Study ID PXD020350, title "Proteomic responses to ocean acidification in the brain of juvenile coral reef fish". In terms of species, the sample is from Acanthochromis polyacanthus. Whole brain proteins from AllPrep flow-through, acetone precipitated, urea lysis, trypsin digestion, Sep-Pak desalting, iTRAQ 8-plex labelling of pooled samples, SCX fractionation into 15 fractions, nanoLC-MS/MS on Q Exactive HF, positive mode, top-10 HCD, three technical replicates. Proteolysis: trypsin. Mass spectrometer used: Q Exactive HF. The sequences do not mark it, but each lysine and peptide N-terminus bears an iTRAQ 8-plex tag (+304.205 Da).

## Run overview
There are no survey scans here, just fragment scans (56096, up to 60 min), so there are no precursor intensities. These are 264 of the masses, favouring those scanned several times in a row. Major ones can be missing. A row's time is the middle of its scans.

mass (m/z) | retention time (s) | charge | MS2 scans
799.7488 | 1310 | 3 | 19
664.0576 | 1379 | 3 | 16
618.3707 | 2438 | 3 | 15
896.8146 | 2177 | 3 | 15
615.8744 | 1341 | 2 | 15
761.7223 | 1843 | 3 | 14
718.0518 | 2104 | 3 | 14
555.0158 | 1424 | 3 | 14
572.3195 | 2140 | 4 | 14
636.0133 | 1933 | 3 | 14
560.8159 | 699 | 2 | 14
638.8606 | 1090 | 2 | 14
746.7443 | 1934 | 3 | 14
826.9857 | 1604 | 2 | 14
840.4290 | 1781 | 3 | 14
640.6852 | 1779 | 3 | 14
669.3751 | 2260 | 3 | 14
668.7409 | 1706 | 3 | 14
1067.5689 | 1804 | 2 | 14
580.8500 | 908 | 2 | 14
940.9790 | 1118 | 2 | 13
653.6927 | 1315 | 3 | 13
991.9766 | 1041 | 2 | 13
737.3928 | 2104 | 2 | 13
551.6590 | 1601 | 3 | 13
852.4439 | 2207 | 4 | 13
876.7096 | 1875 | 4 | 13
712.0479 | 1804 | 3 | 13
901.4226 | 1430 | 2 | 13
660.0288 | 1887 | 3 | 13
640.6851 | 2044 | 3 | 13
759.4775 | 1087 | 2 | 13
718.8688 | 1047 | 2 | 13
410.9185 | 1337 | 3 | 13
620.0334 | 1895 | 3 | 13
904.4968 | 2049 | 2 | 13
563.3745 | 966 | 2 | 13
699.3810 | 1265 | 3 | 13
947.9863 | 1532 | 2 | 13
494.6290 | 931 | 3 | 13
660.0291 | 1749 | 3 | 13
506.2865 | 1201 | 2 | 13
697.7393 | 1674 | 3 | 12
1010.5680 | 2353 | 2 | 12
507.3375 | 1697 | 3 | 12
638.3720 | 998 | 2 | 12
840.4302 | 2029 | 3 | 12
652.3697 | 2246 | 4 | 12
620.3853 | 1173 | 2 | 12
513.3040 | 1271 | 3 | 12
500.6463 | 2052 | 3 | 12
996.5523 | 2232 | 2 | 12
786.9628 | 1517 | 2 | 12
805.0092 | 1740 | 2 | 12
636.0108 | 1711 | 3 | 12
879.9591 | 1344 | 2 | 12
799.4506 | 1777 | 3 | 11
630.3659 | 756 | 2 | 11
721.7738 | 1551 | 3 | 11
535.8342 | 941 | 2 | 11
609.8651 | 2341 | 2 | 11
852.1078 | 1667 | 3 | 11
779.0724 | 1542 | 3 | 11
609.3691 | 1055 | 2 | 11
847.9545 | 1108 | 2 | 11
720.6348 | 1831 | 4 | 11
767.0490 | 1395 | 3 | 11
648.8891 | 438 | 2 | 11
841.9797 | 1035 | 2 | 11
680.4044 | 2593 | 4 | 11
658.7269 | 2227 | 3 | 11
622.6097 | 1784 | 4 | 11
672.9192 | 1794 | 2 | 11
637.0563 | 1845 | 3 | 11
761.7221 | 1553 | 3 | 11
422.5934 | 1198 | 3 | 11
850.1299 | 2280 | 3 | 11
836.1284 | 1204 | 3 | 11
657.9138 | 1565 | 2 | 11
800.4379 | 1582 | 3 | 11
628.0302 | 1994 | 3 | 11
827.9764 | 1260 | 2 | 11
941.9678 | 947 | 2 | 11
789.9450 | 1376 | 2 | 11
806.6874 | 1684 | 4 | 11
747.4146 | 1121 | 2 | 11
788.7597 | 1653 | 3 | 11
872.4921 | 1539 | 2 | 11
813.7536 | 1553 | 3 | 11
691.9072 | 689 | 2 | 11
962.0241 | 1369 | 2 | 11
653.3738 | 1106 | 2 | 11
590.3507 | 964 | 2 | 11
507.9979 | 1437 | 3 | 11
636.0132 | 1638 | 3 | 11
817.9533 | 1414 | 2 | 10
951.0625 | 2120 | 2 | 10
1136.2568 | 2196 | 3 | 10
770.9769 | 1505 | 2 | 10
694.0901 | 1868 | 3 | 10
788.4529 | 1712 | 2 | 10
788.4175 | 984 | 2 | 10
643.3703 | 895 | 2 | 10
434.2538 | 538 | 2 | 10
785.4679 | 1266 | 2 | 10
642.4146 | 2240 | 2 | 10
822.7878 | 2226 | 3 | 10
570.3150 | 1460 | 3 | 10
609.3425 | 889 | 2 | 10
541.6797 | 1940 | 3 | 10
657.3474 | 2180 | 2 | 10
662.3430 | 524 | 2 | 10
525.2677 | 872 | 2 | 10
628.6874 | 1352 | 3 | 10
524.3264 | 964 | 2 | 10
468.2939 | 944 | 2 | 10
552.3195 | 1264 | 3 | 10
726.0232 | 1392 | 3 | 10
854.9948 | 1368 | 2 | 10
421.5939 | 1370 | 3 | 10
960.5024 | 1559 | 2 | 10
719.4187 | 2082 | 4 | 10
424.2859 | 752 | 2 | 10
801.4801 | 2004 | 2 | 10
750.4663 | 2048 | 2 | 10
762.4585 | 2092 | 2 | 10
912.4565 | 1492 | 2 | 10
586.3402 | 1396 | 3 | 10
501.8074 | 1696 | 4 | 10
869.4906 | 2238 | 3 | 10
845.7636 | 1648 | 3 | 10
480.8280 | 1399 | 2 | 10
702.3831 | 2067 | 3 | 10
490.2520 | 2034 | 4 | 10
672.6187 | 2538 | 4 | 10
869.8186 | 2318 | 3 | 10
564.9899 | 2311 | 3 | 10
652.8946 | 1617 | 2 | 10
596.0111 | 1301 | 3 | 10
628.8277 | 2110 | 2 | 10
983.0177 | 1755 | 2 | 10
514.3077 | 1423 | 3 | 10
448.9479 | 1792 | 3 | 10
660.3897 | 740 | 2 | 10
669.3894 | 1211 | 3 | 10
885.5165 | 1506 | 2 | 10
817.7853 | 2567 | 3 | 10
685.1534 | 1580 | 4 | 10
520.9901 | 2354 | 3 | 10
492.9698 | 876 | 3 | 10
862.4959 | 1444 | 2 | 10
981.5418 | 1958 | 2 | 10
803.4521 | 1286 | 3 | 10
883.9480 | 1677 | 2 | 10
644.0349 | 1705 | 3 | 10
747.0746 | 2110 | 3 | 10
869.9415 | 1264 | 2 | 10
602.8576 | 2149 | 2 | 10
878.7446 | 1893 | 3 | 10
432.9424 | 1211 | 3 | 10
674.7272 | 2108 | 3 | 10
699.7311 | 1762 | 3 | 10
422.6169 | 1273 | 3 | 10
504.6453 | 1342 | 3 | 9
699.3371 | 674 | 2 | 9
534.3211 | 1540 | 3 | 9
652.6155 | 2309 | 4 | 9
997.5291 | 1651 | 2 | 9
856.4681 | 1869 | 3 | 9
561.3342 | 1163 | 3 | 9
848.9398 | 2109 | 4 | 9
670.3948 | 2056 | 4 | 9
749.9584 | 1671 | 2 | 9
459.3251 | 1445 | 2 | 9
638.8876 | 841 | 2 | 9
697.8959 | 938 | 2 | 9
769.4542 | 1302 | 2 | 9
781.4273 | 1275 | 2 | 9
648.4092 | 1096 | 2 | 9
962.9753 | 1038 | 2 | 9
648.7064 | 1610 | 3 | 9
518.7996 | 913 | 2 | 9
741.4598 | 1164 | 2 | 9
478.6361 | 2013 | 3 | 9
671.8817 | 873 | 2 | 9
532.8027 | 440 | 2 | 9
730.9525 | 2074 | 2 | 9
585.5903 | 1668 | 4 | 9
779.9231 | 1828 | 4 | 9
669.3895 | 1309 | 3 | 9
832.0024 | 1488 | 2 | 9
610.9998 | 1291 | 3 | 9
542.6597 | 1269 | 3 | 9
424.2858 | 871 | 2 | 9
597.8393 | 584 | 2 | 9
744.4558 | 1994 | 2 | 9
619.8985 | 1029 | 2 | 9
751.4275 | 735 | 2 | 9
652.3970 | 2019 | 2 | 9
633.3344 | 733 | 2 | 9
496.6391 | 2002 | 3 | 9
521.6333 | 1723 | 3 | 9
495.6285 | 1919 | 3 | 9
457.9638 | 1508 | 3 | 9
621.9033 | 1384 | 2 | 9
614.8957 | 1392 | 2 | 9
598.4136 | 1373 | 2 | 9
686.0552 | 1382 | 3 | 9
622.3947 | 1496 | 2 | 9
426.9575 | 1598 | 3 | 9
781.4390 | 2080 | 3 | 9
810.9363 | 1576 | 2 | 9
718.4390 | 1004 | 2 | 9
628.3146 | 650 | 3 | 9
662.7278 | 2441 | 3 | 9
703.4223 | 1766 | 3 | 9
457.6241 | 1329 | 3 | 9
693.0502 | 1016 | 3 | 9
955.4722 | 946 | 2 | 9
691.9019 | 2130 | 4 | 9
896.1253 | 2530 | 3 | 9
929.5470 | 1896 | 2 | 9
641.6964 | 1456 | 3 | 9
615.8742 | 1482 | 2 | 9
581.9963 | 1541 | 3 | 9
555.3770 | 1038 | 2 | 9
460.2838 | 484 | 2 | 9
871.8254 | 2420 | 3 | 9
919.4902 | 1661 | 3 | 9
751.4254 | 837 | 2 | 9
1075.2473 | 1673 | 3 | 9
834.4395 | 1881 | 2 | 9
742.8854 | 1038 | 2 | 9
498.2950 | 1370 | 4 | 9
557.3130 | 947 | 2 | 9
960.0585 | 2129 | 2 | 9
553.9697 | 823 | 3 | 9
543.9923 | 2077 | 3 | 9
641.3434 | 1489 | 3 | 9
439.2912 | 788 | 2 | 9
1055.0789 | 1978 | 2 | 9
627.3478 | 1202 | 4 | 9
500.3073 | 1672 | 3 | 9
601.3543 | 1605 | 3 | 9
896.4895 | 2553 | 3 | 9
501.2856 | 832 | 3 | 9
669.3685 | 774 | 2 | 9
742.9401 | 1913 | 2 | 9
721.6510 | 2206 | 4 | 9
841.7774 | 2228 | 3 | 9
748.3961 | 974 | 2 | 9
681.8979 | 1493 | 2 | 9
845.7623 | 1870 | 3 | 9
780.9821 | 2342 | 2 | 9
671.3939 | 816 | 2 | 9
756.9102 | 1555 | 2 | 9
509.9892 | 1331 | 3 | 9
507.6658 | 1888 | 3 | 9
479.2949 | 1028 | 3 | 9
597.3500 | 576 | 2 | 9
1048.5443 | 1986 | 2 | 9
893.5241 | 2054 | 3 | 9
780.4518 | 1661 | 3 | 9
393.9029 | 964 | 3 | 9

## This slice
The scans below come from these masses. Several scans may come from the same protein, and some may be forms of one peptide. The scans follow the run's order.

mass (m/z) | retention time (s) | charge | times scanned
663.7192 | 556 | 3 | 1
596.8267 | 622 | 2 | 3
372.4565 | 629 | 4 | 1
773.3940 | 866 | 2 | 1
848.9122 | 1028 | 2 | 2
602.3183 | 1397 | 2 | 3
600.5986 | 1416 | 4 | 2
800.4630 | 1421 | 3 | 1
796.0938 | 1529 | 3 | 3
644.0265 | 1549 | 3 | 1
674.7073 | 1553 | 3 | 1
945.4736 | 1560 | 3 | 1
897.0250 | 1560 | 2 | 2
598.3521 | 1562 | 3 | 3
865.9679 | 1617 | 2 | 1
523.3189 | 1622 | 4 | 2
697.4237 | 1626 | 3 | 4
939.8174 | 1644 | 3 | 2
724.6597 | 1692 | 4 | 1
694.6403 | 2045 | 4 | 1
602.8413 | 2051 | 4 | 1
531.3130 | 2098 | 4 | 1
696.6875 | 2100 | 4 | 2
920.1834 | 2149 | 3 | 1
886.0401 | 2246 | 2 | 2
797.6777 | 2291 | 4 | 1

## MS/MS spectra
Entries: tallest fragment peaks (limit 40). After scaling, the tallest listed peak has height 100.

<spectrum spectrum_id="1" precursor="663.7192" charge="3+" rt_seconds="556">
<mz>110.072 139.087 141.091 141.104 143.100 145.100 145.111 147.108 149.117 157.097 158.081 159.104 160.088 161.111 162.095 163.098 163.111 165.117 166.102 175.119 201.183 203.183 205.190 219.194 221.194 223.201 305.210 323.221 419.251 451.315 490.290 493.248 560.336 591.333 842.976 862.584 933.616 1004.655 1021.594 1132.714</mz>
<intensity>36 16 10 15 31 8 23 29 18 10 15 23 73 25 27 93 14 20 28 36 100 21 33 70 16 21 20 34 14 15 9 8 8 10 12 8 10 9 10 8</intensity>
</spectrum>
Peptide call: NATHEQAAAALKR
Confidence: fairly confident
From: Discs, large homolog 3 (Drosophila) (A0A3Q1G508)
Assigned peaks: 175.119 y(1); 862.584 y(5); 933.616 y(6); 1004.655 y(7); 1132.714 y(8); 419.251 b(1); 490.290 b(2); 591.333 b(3); 493.248 b(6)^2; 110.072 immonium H; 305.210 intact tag

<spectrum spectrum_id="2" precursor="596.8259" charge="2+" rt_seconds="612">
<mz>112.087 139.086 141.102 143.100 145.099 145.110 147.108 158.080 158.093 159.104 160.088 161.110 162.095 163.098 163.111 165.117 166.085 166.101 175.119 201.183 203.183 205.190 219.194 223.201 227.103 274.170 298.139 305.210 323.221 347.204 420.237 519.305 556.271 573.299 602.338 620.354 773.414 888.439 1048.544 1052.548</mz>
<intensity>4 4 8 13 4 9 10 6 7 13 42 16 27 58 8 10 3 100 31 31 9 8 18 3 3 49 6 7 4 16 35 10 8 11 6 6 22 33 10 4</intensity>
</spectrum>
Peptide call: DVTPEATR
Confidence: confident
From: a variant or close relative of Gephyrin (A0A3Q1F7V7)
Assigned peaks: 175.119 y(1); 347.204 y(3); 573.299 y(5); 773.414 y(7); 420.237 b(1); 519.305 b(2); 620.354 b(3); 158.093 y(1)-17; 556.271 y(5)-17; 298.139 internal PEA; 112.087 immonium R-17; 305.210 intact tag

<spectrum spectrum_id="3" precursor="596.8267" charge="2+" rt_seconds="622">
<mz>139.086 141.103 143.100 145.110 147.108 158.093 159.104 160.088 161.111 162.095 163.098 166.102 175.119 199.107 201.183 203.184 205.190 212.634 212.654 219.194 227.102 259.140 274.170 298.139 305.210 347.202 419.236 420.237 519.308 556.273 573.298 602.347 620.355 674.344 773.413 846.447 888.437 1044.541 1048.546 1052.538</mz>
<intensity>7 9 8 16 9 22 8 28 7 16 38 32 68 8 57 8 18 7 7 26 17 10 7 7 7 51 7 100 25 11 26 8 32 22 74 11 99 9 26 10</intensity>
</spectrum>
Same precursor as scan 2 and at about the same time. Shared peaks include scan 2's b(1), b(2), b(3), y(1), y(3), y(5) and y(7).
Peptide call: DVTPEATR
Confidence: confident
From: a variant or close relative of Gephyrin (A0A3Q1F7V7)
Assigned peaks: 175.119 y(1); 347.202 y(3); 573.298 y(5); 674.344 y(6); 773.413 y(7); 420.237 b(1); 519.308 b(2); 620.355 b(3); 846.447 b(5); 158.093 y(1)-17; 259.140 y(2)-17; 556.273 y(5)-17; 602.347 b(3)-18; 199.107 internal TP; 227.102 internal PE; 298.139 internal PEA; 305.210 intact tag

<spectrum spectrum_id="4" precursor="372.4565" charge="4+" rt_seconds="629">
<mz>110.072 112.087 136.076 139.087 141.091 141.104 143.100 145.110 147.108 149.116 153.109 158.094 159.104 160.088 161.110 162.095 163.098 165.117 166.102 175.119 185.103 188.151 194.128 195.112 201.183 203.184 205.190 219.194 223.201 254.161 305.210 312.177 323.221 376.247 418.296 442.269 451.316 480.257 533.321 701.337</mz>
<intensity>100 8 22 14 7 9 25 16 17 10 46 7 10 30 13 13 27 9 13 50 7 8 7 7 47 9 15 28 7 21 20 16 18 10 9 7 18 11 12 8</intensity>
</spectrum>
Peptide call: LDPRPEYHR
Confidence: confident
From: Gephyrin (A0A3Q1F7V7)
Assigned peaks: 175.119 y(1); 312.177 y(2); 701.337 y(5); 418.296 b(1); 533.321 b(2); 442.269 b(5)^2; 158.094 y(1)-17; 480.257 internal PRPE; 110.072 immonium H; 112.087 immonium R-17; 136.076 immonium Y; 305.210 intact tag

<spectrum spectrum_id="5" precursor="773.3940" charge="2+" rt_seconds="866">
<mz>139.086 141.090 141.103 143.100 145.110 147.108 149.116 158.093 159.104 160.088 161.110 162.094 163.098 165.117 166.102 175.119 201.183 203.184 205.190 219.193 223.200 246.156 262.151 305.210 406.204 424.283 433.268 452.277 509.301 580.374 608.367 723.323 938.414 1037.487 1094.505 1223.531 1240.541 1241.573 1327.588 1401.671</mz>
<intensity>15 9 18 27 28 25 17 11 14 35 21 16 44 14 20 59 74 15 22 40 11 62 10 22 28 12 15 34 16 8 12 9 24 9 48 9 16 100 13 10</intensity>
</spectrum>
Peptide call: FGVSQTSEGSSR
Confidence: confident
From: Protein phosphatase 6, regulatory subunit 2a (A0A3Q1G2E8)
Assigned peaks: 175.119 y(1); 262.151 y(2); 406.204 y(4); 723.323 y(7); 938.414 y(9); 1037.487 y(10); 1094.505 y(11); 452.277 b(1); 509.301 b(2); 608.367 b(3); 158.093 y(1)-17; 424.283 a(1); 580.374 a(3); 305.210 intact tag

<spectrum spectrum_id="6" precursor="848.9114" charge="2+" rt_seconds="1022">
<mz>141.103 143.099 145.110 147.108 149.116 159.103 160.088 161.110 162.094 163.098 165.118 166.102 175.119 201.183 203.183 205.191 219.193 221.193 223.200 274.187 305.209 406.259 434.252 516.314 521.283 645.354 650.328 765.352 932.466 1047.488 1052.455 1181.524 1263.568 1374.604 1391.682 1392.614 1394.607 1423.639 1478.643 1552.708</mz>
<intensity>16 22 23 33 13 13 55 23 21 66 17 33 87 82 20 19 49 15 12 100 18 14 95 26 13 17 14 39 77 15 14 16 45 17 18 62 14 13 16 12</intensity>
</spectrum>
Peptide call: ESEDGTEELEVR
Confidence: confident
From: Gephyrin (A0A3Q1F7V7)
Assigned peaks: 175.119 y(1); 274.187 y(2); 516.314 y(4); 645.354 y(5); 932.466 y(8); 1047.488 y(9); 1263.568 y(11); 434.252 b(1); 521.283 b(2); 650.328 b(3); 765.352 b(4); 1052.455 b(7); 1181.524 b(8); 1423.639 b(10); 406.259 a(1)

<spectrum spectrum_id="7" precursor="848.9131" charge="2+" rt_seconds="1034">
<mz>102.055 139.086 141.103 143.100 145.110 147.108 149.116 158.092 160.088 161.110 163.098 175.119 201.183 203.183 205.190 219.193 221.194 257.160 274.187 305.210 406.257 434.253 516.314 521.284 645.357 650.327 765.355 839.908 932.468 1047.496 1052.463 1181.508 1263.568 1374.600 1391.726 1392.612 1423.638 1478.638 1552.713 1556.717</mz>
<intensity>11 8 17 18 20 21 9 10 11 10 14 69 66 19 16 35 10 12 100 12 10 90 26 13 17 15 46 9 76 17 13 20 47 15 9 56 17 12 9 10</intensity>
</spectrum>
The same precursor as scan 6 and at about the same time. Shared peaks include that scan's b(10), y(1), y(2), y(4), y(5), y(8), y(9) and y(11).
Peptide call: ESEDGTEELEVR
Confidence: confident
From: Gephyrin (A0A3Q1F7V7)
Assigned peaks: 175.119 y(1); 274.187 y(2); 516.314 y(4); 645.357 y(5); 932.468 y(8); 1047.496 y(9); 1263.568 y(11); 434.253 b(1); 521.284 b(2); 650.327 b(3); 765.355 b(4); 1052.463 b(7); 1181.508 b(8); 1423.638 b(10); 158.092 y(1)-17; 257.160 y(2)-17; 406.257 a(1); 839.908 precursor-18^2; 102.055 immonium E; 305.210 intact tag

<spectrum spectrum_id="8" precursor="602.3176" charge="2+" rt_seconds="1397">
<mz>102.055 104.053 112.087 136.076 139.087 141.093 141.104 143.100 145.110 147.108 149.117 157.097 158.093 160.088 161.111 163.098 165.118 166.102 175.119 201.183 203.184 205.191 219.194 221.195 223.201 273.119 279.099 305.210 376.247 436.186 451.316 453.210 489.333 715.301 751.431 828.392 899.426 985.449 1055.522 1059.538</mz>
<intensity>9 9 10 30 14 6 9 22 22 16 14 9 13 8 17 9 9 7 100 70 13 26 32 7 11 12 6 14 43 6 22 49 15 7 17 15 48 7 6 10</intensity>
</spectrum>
Peptide call: ALFDYDR
Confidence: confident
From: Discs, large homolog 3 (Drosophila) (A0A3Q1G508)
Assigned peaks: 175.119 y(1); 453.210 y(3); 715.301 y(5); 828.392 y(6); 376.247 b(1); 489.333 b(2); 751.431 b(4); 158.093 y(1)-17; 273.119 y(2)-17; 436.186 y(3)-17; 112.087 immonium R-17; 136.076 immonium Y; 305.210 intact tag

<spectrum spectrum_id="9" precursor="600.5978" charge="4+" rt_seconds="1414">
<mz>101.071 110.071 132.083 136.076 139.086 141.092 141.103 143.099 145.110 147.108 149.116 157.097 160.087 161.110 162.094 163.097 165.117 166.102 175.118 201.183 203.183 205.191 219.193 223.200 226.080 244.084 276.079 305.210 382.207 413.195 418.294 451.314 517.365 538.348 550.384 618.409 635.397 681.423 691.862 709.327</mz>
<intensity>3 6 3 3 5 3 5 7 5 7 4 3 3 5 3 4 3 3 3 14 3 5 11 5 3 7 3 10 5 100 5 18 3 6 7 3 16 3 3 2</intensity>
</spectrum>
Peptide call: LVTPHGESEQIGVIPSK
Confidence: fairly confident
From: Discs, large homolog 3 (Drosophila) (A0A3Q1G508)
Assigned peaks: 451.314 y(1); 538.348 y(2); 635.397 y(3); 418.294 b(1); 517.365 b(2); 618.409 b(3); 691.862 b(10)^2; 101.071 immonium Q; 110.071 immonium H; 305.210 intact tag

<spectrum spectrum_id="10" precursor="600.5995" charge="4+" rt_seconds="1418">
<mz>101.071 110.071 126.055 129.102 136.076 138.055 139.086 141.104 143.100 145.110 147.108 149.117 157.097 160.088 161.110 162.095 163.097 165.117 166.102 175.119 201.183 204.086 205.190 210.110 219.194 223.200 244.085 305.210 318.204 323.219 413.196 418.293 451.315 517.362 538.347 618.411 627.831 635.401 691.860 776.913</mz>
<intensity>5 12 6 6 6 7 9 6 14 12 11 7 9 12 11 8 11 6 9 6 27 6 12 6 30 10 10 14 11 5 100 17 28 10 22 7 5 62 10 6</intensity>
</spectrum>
The same precursor as scan 9 and at about the same time. Shared peaks include scan 9's b(1), b(2), b(3), b(10)^2, y(1), y(2) and y(3).
Peptide call: LVTPHGESEQIGVIPSK
Confidence: confident
From: Discs, large homolog 3 (Drosophila) (A0A3Q1G508)
Assigned peaks: 451.315 y(1); 538.347 y(2); 635.401 y(3); 318.204 y(3)^2; 418.293 b(1); 517.362 b(2); 618.411 b(3); 627.831 b(9)^2; 691.860 b(10)^2; 776.913 b(12)^2; 101.071 immonium Q; 110.071 immonium H; 305.210 intact tag

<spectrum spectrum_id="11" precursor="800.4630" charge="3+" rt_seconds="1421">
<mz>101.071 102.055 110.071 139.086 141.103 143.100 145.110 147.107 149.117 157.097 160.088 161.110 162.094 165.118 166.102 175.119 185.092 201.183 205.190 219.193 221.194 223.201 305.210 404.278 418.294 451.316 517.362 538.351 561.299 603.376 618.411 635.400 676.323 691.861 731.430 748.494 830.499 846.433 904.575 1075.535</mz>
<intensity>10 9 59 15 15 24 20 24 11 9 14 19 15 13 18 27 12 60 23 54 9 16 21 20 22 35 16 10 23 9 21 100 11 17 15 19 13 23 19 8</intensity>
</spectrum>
The same neutral mass as scan 10, at another charge and at about the same time. Shared peaks include that scan's b(1), b(2), b(3), b(10)^2, y(1), y(2) and y(3).
Peptide call: LVTPHGESEQIGVIPSK
Confidence: confident
From: Discs, large homolog 3 (Drosophila) (A0A3Q1G508)
Assigned peaks: 451.316 y(1); 538.351 y(2); 635.400 y(3); 748.494 y(4); 904.575 y(6); 418.294 b(1); 517.362 b(2); 618.411 b(3); 691.861 b(10)^2; 101.071 immonium Q; 102.055 immonium E; 110.071 immonium H; 305.210 intact tag

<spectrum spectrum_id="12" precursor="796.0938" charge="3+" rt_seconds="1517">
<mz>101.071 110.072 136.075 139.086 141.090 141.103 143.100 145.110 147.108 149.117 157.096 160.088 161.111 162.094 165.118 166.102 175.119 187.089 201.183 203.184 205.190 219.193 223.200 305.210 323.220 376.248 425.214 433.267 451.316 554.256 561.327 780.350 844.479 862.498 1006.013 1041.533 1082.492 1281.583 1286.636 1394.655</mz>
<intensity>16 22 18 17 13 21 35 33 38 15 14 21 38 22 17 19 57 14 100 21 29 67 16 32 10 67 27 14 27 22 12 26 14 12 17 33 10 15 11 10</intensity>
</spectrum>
Peptide call: AGQTVTIIAQYRPEEYSR
Confidence: fairly confident
From: Discs, large homolog 3 (Drosophila) (A0A3Q1G508)
Assigned peaks: 175.119 y(1); 425.214 y(3); 554.256 y(4); 780.350 y(6); 1006.013 y(17)^2; 376.248 b(1); 433.267 b(2); 561.327 b(3); 862.498 b(6); 1082.492 y(8)-17; 1281.583 y(10)-17; 1394.655 y(11)-17; 844.479 b(6)-18; 101.071 immonium Q; 136.075 immonium Y; 305.210 intact tag

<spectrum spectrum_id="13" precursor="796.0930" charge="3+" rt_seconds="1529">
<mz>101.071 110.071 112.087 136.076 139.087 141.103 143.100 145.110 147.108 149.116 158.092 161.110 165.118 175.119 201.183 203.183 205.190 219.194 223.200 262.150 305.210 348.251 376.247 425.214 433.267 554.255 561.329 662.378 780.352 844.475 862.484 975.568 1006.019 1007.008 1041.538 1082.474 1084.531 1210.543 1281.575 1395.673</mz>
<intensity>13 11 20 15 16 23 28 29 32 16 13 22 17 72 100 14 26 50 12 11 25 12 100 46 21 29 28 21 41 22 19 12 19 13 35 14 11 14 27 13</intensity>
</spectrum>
The same precursor as scan 12 and at about the same time. The peaks in common include that scan's b(2), b(3), b(6), y(1), y(3), y(4), y(6) and y(17)^2.
Peptide call: AGQTVTIIAQYRPEEYSR
Confidence: confident
From: Discs, large homolog 3 (Drosophila) (A0A3Q1G508)
Assigned peaks: 175.119 y(1); 262.150 y(2); 425.214 y(3); 554.255 y(4); 780.352 y(6); 1006.019 y(17)^2; 376.247 b(1); 433.267 b(2); 561.329 b(3); 662.378 b(4); 862.484 b(6); 975.568 b(7); 158.092 y(1)-17; 1082.474 y(8)-17; 1210.543 y(9)-17; 1281.575 y(10)-17; 844.475 b(6)-18; 348.251 a(1); 101.071 immonium Q; 112.087 immonium R-17; 136.076 immonium Y; 305.210 intact tag

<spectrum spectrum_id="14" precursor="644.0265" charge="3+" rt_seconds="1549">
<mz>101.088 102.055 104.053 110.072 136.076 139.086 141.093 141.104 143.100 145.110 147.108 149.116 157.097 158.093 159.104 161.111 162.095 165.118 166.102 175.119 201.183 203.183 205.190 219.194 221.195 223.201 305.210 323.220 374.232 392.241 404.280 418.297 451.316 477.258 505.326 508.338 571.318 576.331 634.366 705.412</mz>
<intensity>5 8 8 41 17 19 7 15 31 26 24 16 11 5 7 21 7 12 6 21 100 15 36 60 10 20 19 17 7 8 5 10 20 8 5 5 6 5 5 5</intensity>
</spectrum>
Peptide call: SIEALMEMNKR
Confidence: fairly confident
From: Discs, large homolog 3 (Drosophila) (A0A3Q1G508)
Assigned peaks: 175.119 y(1); 392.241 b(1); 505.326 b(2); 634.366 b(3); 705.412 b(4); 158.093 y(1)-17; 102.055 immonium E; 104.053 immonium M; 305.210 intact tag

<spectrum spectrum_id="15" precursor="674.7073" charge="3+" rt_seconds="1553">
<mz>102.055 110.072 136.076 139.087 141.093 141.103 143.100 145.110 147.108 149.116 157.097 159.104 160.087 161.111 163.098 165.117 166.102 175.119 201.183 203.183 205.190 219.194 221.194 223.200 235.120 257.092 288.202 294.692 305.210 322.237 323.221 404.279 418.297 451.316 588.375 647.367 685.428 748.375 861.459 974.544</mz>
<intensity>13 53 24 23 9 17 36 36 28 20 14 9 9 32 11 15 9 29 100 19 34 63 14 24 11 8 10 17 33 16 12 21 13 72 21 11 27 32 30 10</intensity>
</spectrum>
Peptide call: VNDDLISEFPHK
Confidence: confident
From: Discs, large homolog 3 (Drosophila) (A0A3Q1G508)
Assigned peaks: 451.316 y(1); 588.375 y(2); 294.692 y(2)^2; 685.428 y(3); 404.279 b(1); 748.375 b(4); 861.459 b(5); 974.544 b(6); 102.055 immonium E; 110.072 immonium H; 305.210 intact tag

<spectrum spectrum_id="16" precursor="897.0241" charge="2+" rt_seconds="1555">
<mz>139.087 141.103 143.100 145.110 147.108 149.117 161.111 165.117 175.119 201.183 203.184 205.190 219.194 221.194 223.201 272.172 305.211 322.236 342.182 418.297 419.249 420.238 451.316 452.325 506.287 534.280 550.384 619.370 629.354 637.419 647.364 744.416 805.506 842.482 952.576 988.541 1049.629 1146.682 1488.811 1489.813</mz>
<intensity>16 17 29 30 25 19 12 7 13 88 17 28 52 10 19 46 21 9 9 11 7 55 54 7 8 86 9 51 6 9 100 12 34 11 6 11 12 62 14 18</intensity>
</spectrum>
Peptide call: DNLPPFPASVK
Confidence: confident
From: Gephyrin (A0A3Q1F7V7)
Assigned peaks: 451.316 y(1); 550.384 y(2); 637.419 y(3); 805.506 y(5); 952.576 y(6); 1049.629 y(7); 1146.682 y(8); 420.238 b(1); 534.280 b(2); 647.364 b(3); 744.416 b(4); 988.541 b(6); 629.354 b(3)-18; 506.287 a(2); 619.370 a(3); 342.182 internal PPF; 305.211 intact tag

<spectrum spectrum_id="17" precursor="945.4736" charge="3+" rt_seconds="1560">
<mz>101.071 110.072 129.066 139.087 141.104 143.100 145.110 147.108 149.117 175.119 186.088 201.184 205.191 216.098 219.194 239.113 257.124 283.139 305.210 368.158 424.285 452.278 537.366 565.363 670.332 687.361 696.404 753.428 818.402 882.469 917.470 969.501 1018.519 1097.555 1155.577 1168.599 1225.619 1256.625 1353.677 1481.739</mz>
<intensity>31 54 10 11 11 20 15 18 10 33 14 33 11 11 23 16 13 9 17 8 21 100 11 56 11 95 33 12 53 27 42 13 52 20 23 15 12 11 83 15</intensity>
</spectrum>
Peptide call: FIMGESQAGQQPTHTVMPGQVMR
Confidence: confident
From: a variant or close relative of Gephyrin (A0A3Q1F7V7)
Assigned peaks: 175.119 y(1); 687.361 y(6); 818.402 y(7); 917.470 y(8); 1018.519 y(9); 1155.577 y(10); 1256.625 y(11); 452.278 b(1); 565.363 b(2); 696.404 b(3); 753.428 b(4); 882.469 b(5); 969.501 b(6); 1097.555 b(7); 1168.599 b(8); 1225.619 b(9); 1353.677 b(10); 1481.739 b(11); 670.332 y(6)-17; 424.285 a(1); 537.366 a(2); 129.066 internal AG; 186.088 internal GQ; 216.098 internal SQ; 239.113 internal TH; 257.124 internal QQ; 283.139 internal PGQ; 101.071 immonium Q; 110.072 immonium H; 305.210 intact tag

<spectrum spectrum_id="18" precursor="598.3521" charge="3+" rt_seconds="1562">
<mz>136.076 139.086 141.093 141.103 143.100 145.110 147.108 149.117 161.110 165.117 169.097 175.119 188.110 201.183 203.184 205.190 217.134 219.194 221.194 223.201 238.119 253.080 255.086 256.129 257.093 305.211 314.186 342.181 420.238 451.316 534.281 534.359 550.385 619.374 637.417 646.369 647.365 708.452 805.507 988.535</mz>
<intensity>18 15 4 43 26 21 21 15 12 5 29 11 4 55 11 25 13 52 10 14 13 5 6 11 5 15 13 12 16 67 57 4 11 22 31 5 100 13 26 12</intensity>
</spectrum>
The same neutral mass as scan 16, at another charge and at about the same time. The peaks in common include that scan's b(1), b(2), b(3), b(6), y(1), y(2), y(3) and y(5).
Peptide call: DNLPPFPASVK
Confidence: confident
From: Gephyrin (A0A3Q1F7V7)
Assigned peaks: 451.316 y(1); 550.385 y(2); 637.417 y(3); 708.452 y(4); 805.507 y(5); 420.238 b(1); 534.281 b(2); 647.365 b(3); 988.535 b(6); 619.374 a(3); 141.103 internal PA-28; 169.097 internal PA; 238.119 internal PAS-18; 256.129 internal PAS; 342.181 internal PPF; 305.211 intact tag

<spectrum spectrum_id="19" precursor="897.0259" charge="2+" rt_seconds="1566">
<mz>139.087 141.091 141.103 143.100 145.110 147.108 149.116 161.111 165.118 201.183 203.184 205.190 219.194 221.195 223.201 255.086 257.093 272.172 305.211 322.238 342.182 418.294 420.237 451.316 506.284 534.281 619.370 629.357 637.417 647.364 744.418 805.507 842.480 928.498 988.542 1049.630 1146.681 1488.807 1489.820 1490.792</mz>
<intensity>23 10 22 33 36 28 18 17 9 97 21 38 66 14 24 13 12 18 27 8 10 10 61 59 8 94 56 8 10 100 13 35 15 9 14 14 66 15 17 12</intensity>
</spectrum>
Same neutral mass as scan 18, in a different charge state and at about the same time. Recurring here: that scan's b(1), b(2), b(3), b(6), y(1), y(3) and y(5).
Peptide call: DNLPPFPASVK
Confidence: confident
From: Gephyrin (A0A3Q1F7V7)
Assigned peaks: 451.316 y(1); 637.417 y(3); 805.507 y(5); 1049.630 y(7); 1146.681 y(8); 420.237 b(1); 534.281 b(2); 647.364 b(3); 744.418 b(4); 988.542 b(6); 629.357 b(3)-18; 506.284 a(2); 619.370 a(3); 342.182 internal PPF; 305.211 intact tag

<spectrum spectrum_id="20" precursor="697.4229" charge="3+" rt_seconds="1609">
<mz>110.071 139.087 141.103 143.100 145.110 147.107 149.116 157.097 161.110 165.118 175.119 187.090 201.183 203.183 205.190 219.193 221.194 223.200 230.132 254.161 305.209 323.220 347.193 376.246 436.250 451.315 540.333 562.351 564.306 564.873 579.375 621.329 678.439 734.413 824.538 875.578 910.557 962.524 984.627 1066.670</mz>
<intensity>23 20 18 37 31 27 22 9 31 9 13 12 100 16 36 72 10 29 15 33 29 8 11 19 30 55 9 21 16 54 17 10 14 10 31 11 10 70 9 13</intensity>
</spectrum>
Peptide call: MQGILDPRPTIIK
Confidence: confident
From: Gephyrin (A0A3Q1F7V7)
Assigned peaks: 451.315 y(1); 875.578 y(5); 564.873 y(7)^2; 436.250 b(1); 564.306 b(2); 621.329 b(3); 734.413 b(4); 962.524 b(6); 305.209 intact tag

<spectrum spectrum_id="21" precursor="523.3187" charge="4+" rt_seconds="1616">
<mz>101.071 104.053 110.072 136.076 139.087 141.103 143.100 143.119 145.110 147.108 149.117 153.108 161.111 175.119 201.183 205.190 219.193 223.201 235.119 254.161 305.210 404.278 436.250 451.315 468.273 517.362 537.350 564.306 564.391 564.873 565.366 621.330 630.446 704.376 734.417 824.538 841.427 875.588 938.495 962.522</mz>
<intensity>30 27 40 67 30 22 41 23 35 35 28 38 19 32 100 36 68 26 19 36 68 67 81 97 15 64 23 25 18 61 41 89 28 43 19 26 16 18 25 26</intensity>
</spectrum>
Same neutral mass as scan 20, in a different charge state and at about the same time. The peaks in common include that scan's b(1), b(2), b(3), b(4), b(6), y(1), y(5) and y(7)^2.
Peptide call: MQGILDPRPTIIK
Confidence: confident
From: Gephyrin (A0A3Q1F7V7)
Assigned peaks: 451.315 y(1); 564.391 y(2); 875.588 y(5); 564.873 y(7)^2; 436.250 b(1); 564.306 b(2); 621.330 b(3); 734.417 b(4); 962.522 b(6); 101.071 immonium Q; 104.053 immonium M; 305.210 intact tag

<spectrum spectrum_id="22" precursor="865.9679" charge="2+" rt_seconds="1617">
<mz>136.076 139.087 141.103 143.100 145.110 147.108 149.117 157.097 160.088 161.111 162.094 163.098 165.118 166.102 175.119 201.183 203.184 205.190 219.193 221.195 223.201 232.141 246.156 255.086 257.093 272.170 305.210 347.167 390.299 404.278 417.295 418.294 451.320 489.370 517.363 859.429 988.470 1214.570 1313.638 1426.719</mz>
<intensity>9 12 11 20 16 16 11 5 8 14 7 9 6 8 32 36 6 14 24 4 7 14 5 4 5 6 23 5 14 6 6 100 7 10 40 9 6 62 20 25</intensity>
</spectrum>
Peptide call: LVPEEGSTYYLR
Confidence: fairly confident
From: Ganglioside-induced differentiation-associated protein 1 (A0A3Q1FZM4)
Assigned peaks: 175.119 y(1); 859.429 y(7); 988.470 y(8); 1214.570 y(10); 1313.638 y(11); 418.294 b(1); 517.363 b(2); 390.299 a(1); 489.370 a(2); 136.076 immonium Y; 305.210 intact tag

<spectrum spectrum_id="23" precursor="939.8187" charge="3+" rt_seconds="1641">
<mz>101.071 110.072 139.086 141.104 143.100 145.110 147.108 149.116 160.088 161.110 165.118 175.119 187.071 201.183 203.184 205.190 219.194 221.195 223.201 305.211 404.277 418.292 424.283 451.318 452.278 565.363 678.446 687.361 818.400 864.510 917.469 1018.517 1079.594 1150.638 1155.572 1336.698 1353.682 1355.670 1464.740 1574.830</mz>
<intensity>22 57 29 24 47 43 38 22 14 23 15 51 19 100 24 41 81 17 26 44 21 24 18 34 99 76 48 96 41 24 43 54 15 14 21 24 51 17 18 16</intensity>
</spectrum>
Peptide call: FIIGESQAGEQPTHTVMPGQVMR
Confidence: confident
From: Gephyrin (A0A3Q1F7V7)
Assigned peaks: 175.119 y(1); 687.361 y(6); 818.400 y(7); 917.469 y(8); 1018.517 y(9); 1155.572 y(10); 1353.682 y(12); 452.278 b(1); 565.363 b(2); 678.446 b(3); 864.510 b(5); 1079.594 b(7); 1150.638 b(8); 1336.698 b(10); 1464.740 b(11); 424.283 a(1); 187.071 internal GE; 101.071 immonium Q; 110.072 immonium H; 305.211 intact tag

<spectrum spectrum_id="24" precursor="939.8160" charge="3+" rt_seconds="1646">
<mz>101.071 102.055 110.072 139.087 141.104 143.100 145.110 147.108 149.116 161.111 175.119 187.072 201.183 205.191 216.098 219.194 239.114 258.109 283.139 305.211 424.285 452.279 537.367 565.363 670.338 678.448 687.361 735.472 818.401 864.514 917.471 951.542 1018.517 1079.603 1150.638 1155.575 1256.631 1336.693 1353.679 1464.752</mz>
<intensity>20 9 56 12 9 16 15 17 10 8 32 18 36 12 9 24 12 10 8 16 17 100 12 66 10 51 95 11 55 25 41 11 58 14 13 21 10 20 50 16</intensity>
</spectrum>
The same precursor as scan 23 and at about the same time. Recurring here: scan 23's b(11), y(1), y(6), y(7), y(8), y(9), y(10) and y(12).
Peptide call: FIIGESQAGEQPTHTVMPGQVMR
Confidence: confident
From: Gephyrin (A0A3Q1F7V7)
Assigned peaks: 175.119 y(1); 687.361 y(6); 818.401 y(7); 917.471 y(8); 1018.517 y(9); 1155.575 y(10); 1256.631 y(11); 1353.679 y(12); 452.279 b(1); 565.363 b(2); 678.448 b(3); 735.472 b(4); 864.514 b(5); 951.542 b(6); 1079.603 b(7); 1150.638 b(8); 1336.693 b(10); 1464.752 b(11); 670.338 y(6)-17; 424.285 a(1); 537.367 a(2); 187.072 internal GE; 216.098 internal SQ; 239.114 internal TH; 258.109 internal EQ; 283.139 internal PGQ; 101.071 immonium Q; 102.055 immonium E; 110.072 immonium H; 305.211 intact tag

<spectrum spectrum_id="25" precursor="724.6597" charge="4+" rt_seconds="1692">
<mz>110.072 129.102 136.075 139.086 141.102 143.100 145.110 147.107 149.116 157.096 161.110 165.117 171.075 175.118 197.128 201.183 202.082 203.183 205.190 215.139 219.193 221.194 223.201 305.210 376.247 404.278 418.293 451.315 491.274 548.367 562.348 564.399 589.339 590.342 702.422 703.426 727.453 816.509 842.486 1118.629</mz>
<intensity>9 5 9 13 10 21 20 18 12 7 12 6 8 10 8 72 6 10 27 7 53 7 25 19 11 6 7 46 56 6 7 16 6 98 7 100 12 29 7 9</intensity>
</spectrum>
Peptide call: ADVIITSGGVSMGEKDYLK
Confidence: confident
From: Gephyrin (A0A3Q1F7V7)
Assigned peaks: 451.315 y(1); 564.399 y(2); 842.486 y(4); 702.422 y(6)^2; 376.247 b(1); 491.274 b(2); 590.342 b(3); 703.426 b(4); 816.509 b(5); 1118.629 b(9); 562.348 a(3); 129.102 internal GV-28; 157.096 internal GV; 197.128 internal IT-18; 202.082 internal SGG; 215.139 internal IT; 136.075 immonium Y; 305.210 intact tag

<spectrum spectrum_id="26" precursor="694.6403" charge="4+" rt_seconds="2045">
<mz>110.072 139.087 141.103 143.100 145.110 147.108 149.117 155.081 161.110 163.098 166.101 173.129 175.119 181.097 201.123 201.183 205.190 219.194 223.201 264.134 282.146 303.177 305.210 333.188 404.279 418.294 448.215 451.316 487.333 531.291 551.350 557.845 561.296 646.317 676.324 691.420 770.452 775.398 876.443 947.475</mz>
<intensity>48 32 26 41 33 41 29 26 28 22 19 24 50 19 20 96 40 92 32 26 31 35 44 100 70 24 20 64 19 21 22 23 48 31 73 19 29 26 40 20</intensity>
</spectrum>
Peptide call: VFMKPGLPTTFATVDIDGTR via the M+1 peak
Confidence: confident
From: a variant or close relative of Gephyrin (A0A3Q1F7V7)
Assigned peaks: 175.119 y(1); 333.188 y(3); 448.215 y(4); 561.296 y(5); 676.324 y(6); 775.398 y(7); 876.443 y(8); 947.475 y(9); 404.279 b(1); 551.350 b(2); 557.845 b(4)^2; 691.420 b(7)^2; 305.210 intact tag

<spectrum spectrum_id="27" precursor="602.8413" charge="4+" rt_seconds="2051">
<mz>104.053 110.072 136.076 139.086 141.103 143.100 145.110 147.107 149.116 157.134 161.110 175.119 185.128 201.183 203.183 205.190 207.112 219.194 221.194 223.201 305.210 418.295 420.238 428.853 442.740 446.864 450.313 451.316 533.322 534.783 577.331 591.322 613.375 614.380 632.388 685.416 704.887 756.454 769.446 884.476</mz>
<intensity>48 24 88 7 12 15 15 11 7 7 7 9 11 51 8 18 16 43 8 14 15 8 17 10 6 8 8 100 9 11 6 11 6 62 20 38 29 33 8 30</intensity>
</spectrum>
Peptide call: DLVHDPSLLGGMIAAYK
Confidence: confident
From: Gephyrin (A0A3Q1F7V7)
Assigned peaks: 451.316 y(1); 614.380 y(2); 685.416 y(3); 756.454 y(4); 420.238 b(1); 533.322 b(2); 632.388 b(3); 769.446 b(4); 884.476 b(5); 442.740 b(5)^2; 534.783 b(7)^2; 591.322 b(8)^2; 704.887 b(11)^2; 157.134 internal IA-28; 185.128 internal IA; 104.053 immonium M; 110.072 immonium H; 136.076 immonium Y; 305.210 intact tag

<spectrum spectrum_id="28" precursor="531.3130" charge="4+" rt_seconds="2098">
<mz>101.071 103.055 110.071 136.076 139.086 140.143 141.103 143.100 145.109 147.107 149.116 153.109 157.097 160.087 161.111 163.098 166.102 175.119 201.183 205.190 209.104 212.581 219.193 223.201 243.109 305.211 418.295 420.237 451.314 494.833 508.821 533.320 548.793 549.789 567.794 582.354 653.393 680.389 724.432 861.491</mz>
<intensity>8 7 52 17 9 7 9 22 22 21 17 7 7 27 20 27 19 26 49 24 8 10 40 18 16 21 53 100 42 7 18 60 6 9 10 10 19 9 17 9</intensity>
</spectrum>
Peptide call: DLFNQLLIHAAMK
Confidence: confident
From: Tetratricopeptide repeat protein 38 (A0A3Q1G6R1)
Assigned peaks: 451.314 y(1); 582.354 y(2); 653.393 y(3); 724.432 y(4); 861.491 y(5); 420.237 b(1); 533.320 b(2); 680.389 b(3); 101.071 immonium Q; 110.071 immonium H; 305.211 intact tag

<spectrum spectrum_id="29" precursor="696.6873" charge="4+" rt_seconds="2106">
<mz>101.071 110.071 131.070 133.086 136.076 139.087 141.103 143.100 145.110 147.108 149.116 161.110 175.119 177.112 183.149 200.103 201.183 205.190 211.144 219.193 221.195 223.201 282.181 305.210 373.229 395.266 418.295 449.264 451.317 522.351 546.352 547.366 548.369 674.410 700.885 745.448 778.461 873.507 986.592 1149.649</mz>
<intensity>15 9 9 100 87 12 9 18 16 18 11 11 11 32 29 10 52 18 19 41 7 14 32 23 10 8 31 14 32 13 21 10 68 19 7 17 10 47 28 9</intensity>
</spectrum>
Peptide call: LQQAQLYPIAIFIKPK
Confidence: confident
From: Discs, large homolog 3 (Drosophila) (A0A3Q1G508)
Assigned peaks: 451.317 y(1); 548.369 y(2); 418.295 b(1); 546.352 b(2); 674.410 b(3); 745.448 b(4); 873.507 b(5); 986.592 b(6); 1149.649 b(7); 282.181 internal PIA; 395.266 internal PIAI; 101.071 immonium Q; 136.076 immonium Y; 305.210 intact tag

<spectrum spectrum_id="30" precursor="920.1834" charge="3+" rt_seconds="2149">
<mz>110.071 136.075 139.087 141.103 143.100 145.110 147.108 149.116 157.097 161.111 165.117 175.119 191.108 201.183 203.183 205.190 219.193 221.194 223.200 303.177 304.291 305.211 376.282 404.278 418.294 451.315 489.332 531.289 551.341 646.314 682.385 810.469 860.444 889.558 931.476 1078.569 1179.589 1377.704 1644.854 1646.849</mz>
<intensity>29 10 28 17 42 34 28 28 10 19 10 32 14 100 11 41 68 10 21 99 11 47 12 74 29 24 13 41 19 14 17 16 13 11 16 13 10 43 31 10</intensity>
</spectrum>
Peptide call: VFMKPGLPTTFATLDIDGAR
Confidence: confident
From: Gephyrin (A0A3Q1F7V7)
Assigned peaks: 175.119 y(1); 303.177 y(3); 531.289 y(5); 646.314 y(6); 860.444 y(8); 931.476 y(9); 1078.569 y(10); 1179.589 y(11); 1377.704 y(13); 1644.854 y(16); 404.278 b(1); 551.341 b(2); 682.385 b(3); 376.282 a(1); 305.211 intact tag

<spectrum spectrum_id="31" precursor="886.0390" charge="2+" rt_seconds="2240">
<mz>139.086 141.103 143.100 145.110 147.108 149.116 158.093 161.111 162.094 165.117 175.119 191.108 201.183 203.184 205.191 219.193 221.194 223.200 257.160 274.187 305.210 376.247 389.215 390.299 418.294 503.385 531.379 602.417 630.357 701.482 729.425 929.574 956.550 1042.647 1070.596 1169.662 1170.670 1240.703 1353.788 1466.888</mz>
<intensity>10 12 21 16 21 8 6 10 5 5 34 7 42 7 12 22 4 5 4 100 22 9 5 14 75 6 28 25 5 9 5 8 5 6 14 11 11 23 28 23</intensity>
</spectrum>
Peptide call: LLAVNNIVLQDVR
Confidence: confident
From: Discs, large homolog 3 (Drosophila) (A0A3Q1G508)
Assigned peaks: 175.119 y(1); 274.187 y(2); 389.215 y(3); 630.357 y(5); 729.425 y(6); 956.550 y(8); 1070.596 y(9); 1169.662 y(10); 1240.703 y(11); 1353.788 y(12); 418.294 b(1); 531.379 b(2); 602.417 b(3); 701.482 b(4); 929.574 b(6); 1042.647 b(7); 158.093 y(1)-17; 257.160 y(2)-17; 390.299 a(1); 503.385 a(2); 305.210 intact tag; 1170.670 y(10) isotope

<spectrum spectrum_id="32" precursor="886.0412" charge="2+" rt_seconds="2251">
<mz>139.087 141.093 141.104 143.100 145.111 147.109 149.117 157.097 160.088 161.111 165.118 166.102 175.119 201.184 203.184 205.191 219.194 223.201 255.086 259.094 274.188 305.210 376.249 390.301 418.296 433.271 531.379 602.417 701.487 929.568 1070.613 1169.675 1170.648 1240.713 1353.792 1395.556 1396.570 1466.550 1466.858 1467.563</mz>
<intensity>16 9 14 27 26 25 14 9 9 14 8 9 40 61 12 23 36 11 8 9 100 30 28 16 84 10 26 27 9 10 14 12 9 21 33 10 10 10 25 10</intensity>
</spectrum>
The same precursor as scan 31 and at about the same time. Shared peaks include scan 31's b(4), b(6), y(1), y(2), y(9), y(10), y(11) and y(12).
Peptide call: LLAVNNIVLQDVR
Confidence: confident
From: Discs, large homolog 3 (Drosophila) (A0A3Q1G508)
Assigned peaks: 175.119 y(1); 274.188 y(2); 1070.613 y(9); 1169.675 y(10); 1240.713 y(11); 1353.792 y(12); 418.296 b(1); 531.379 b(2); 602.417 b(3); 701.487 b(4); 929.568 b(6); 390.301 a(1); 305.210 intact tag

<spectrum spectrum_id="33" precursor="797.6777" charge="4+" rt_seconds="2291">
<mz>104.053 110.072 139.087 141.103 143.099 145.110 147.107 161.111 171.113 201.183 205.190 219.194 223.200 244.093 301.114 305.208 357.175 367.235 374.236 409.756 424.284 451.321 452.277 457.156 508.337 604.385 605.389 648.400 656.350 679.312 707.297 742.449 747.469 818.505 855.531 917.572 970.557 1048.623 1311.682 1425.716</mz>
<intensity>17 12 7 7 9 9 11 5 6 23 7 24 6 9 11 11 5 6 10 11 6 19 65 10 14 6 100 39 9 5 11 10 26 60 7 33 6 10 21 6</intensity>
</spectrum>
Peptide call: FPVVAVMSTGNELLNPEDDLHPGK
Confidence: confident
From: Gephyrin (A0A3Q1F7V7)
Assigned peaks: 451.321 y(1); 508.337 y(2); 605.389 y(3); 742.449 y(4); 855.531 y(5); 970.557 y(6); 1311.682 y(9); 656.350 y(9)^2; 1425.716 y(10); 452.277 b(1); 648.400 b(3); 747.469 b(4); 818.505 b(5); 917.572 b(6); 1048.623 b(7); 424.284 a(1); 171.113 internal VA; 244.093 internal NE; 301.114 internal GNE; 357.175 internal NEL; 367.235 internal PVVA; 457.156 internal PEDD; 707.297 internal PEDDLH; 104.053 immonium M; 110.072 immonium H

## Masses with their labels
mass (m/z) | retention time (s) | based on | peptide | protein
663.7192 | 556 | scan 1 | NATHEQAAAALKR | Discs, large homolog 3 (Drosophila) (A0A3Q1G508)
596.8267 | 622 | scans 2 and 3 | DVTPEATR | a variant or close relative of Gephyrin (A0A3Q1F7V7)
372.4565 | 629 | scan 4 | LDPRPEYHR | Gephyrin (A0A3Q1F7V7)
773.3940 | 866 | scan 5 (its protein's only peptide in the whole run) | FGVSQTSEGSSR | Protein phosphatase 6, regulatory subunit 2a (A0A3Q1G2E8) (rests on one peptide)
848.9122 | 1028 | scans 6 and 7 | ESEDGTEELEVR | Gephyrin (A0A3Q1F7V7)
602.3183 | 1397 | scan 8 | ALFDYDR | Discs, large homolog 3 (Drosophila) (A0A3Q1G508)
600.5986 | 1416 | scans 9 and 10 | LVTPHGESEQIGVIPSK | Discs, large homolog 3 (Drosophila) (A0A3Q1G508)
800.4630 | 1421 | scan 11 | LVTPHGESEQIGVIPSK | Discs, large homolog 3 (Drosophila) (A0A3Q1G508)
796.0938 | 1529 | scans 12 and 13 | AGQTVTIIAQYRPEEYSR | Discs, large homolog 3 (Drosophila) (A0A3Q1G508)
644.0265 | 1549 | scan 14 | SIEALMEMNKR | Discs, large homolog 3 (Drosophila) (A0A3Q1G508)
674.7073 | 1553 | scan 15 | VNDDLISEFPHK | Discs, large homolog 3 (Drosophila) (A0A3Q1G508)
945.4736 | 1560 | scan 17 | FIMGESQAGQQPTHTVMPGQVMR | a variant or close relative of Gephyrin (A0A3Q1F7V7)
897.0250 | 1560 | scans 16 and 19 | DNLPPFPASVK | Gephyrin (A0A3Q1F7V7)
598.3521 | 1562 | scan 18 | DNLPPFPASVK | Gephyrin (A0A3Q1F7V7)
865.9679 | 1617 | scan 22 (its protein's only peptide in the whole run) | LVPEEGSTYYLR | Ganglioside-induced differentiation-associated protein 1 (A0A3Q1FZM4) (rests on one peptide)
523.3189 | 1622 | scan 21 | MQGILDPRPTIIK | Gephyrin (A0A3Q1F7V7)
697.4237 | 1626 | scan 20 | MQGILDPRPTIIK | Gephyrin (A0A3Q1F7V7)
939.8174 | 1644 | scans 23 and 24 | FIIGESQAGEQPTHTVMPGQVMR | Gephyrin (A0A3Q1F7V7)
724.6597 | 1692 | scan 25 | ADVIITSGGVSMGEKDYLK | Gephyrin (A0A3Q1F7V7)
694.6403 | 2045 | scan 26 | VFMKPGLPTTFATVDIDGTR via the M+1 peak | a variant or close relative of Gephyrin (A0A3Q1F7V7)
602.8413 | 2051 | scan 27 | DLVHDPSLLGGMIAAYK | Gephyrin (A0A3Q1F7V7)
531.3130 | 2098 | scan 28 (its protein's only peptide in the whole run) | DLFNQLLIHAAMK | Tetratricopeptide repeat protein 38 (A0A3Q1G6R1) (rests on one peptide)
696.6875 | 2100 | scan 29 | LQQAQLYPIAIFIKPK | Discs, large homolog 3 (Drosophila) (A0A3Q1G508)
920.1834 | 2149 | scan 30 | VFMKPGLPTTFATLDIDGAR | Gephyrin (A0A3Q1F7V7)
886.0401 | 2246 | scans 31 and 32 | LLAVNNIVLQDVR | Discs, large homolog 3 (Drosophila) (A0A3Q1G508)
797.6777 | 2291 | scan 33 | FPVVAVMSTGNELLNPEDDLHPGK | Gephyrin (A0A3Q1F7V7)

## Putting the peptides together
- Scans 1, 8, 9, 10, 11, 12, 13, 14, 15, 29, 31 and 32: 8 peptides of Discs, large homolog 3 (Drosophila) (A0A3Q1G508). These scans cover residues 233-245, 436-466, 502-508, 542-558, 626-637 and 717-743 of its 803 residues.
- Scans 2, 3, 4, 6, 7, 16, 17, 18, 19, 20, 21, 23, 24, 25, 26, 27, 30 and 33: 12 peptides of Gephyrin (A0A3Q1F7V7) or of its close relatives.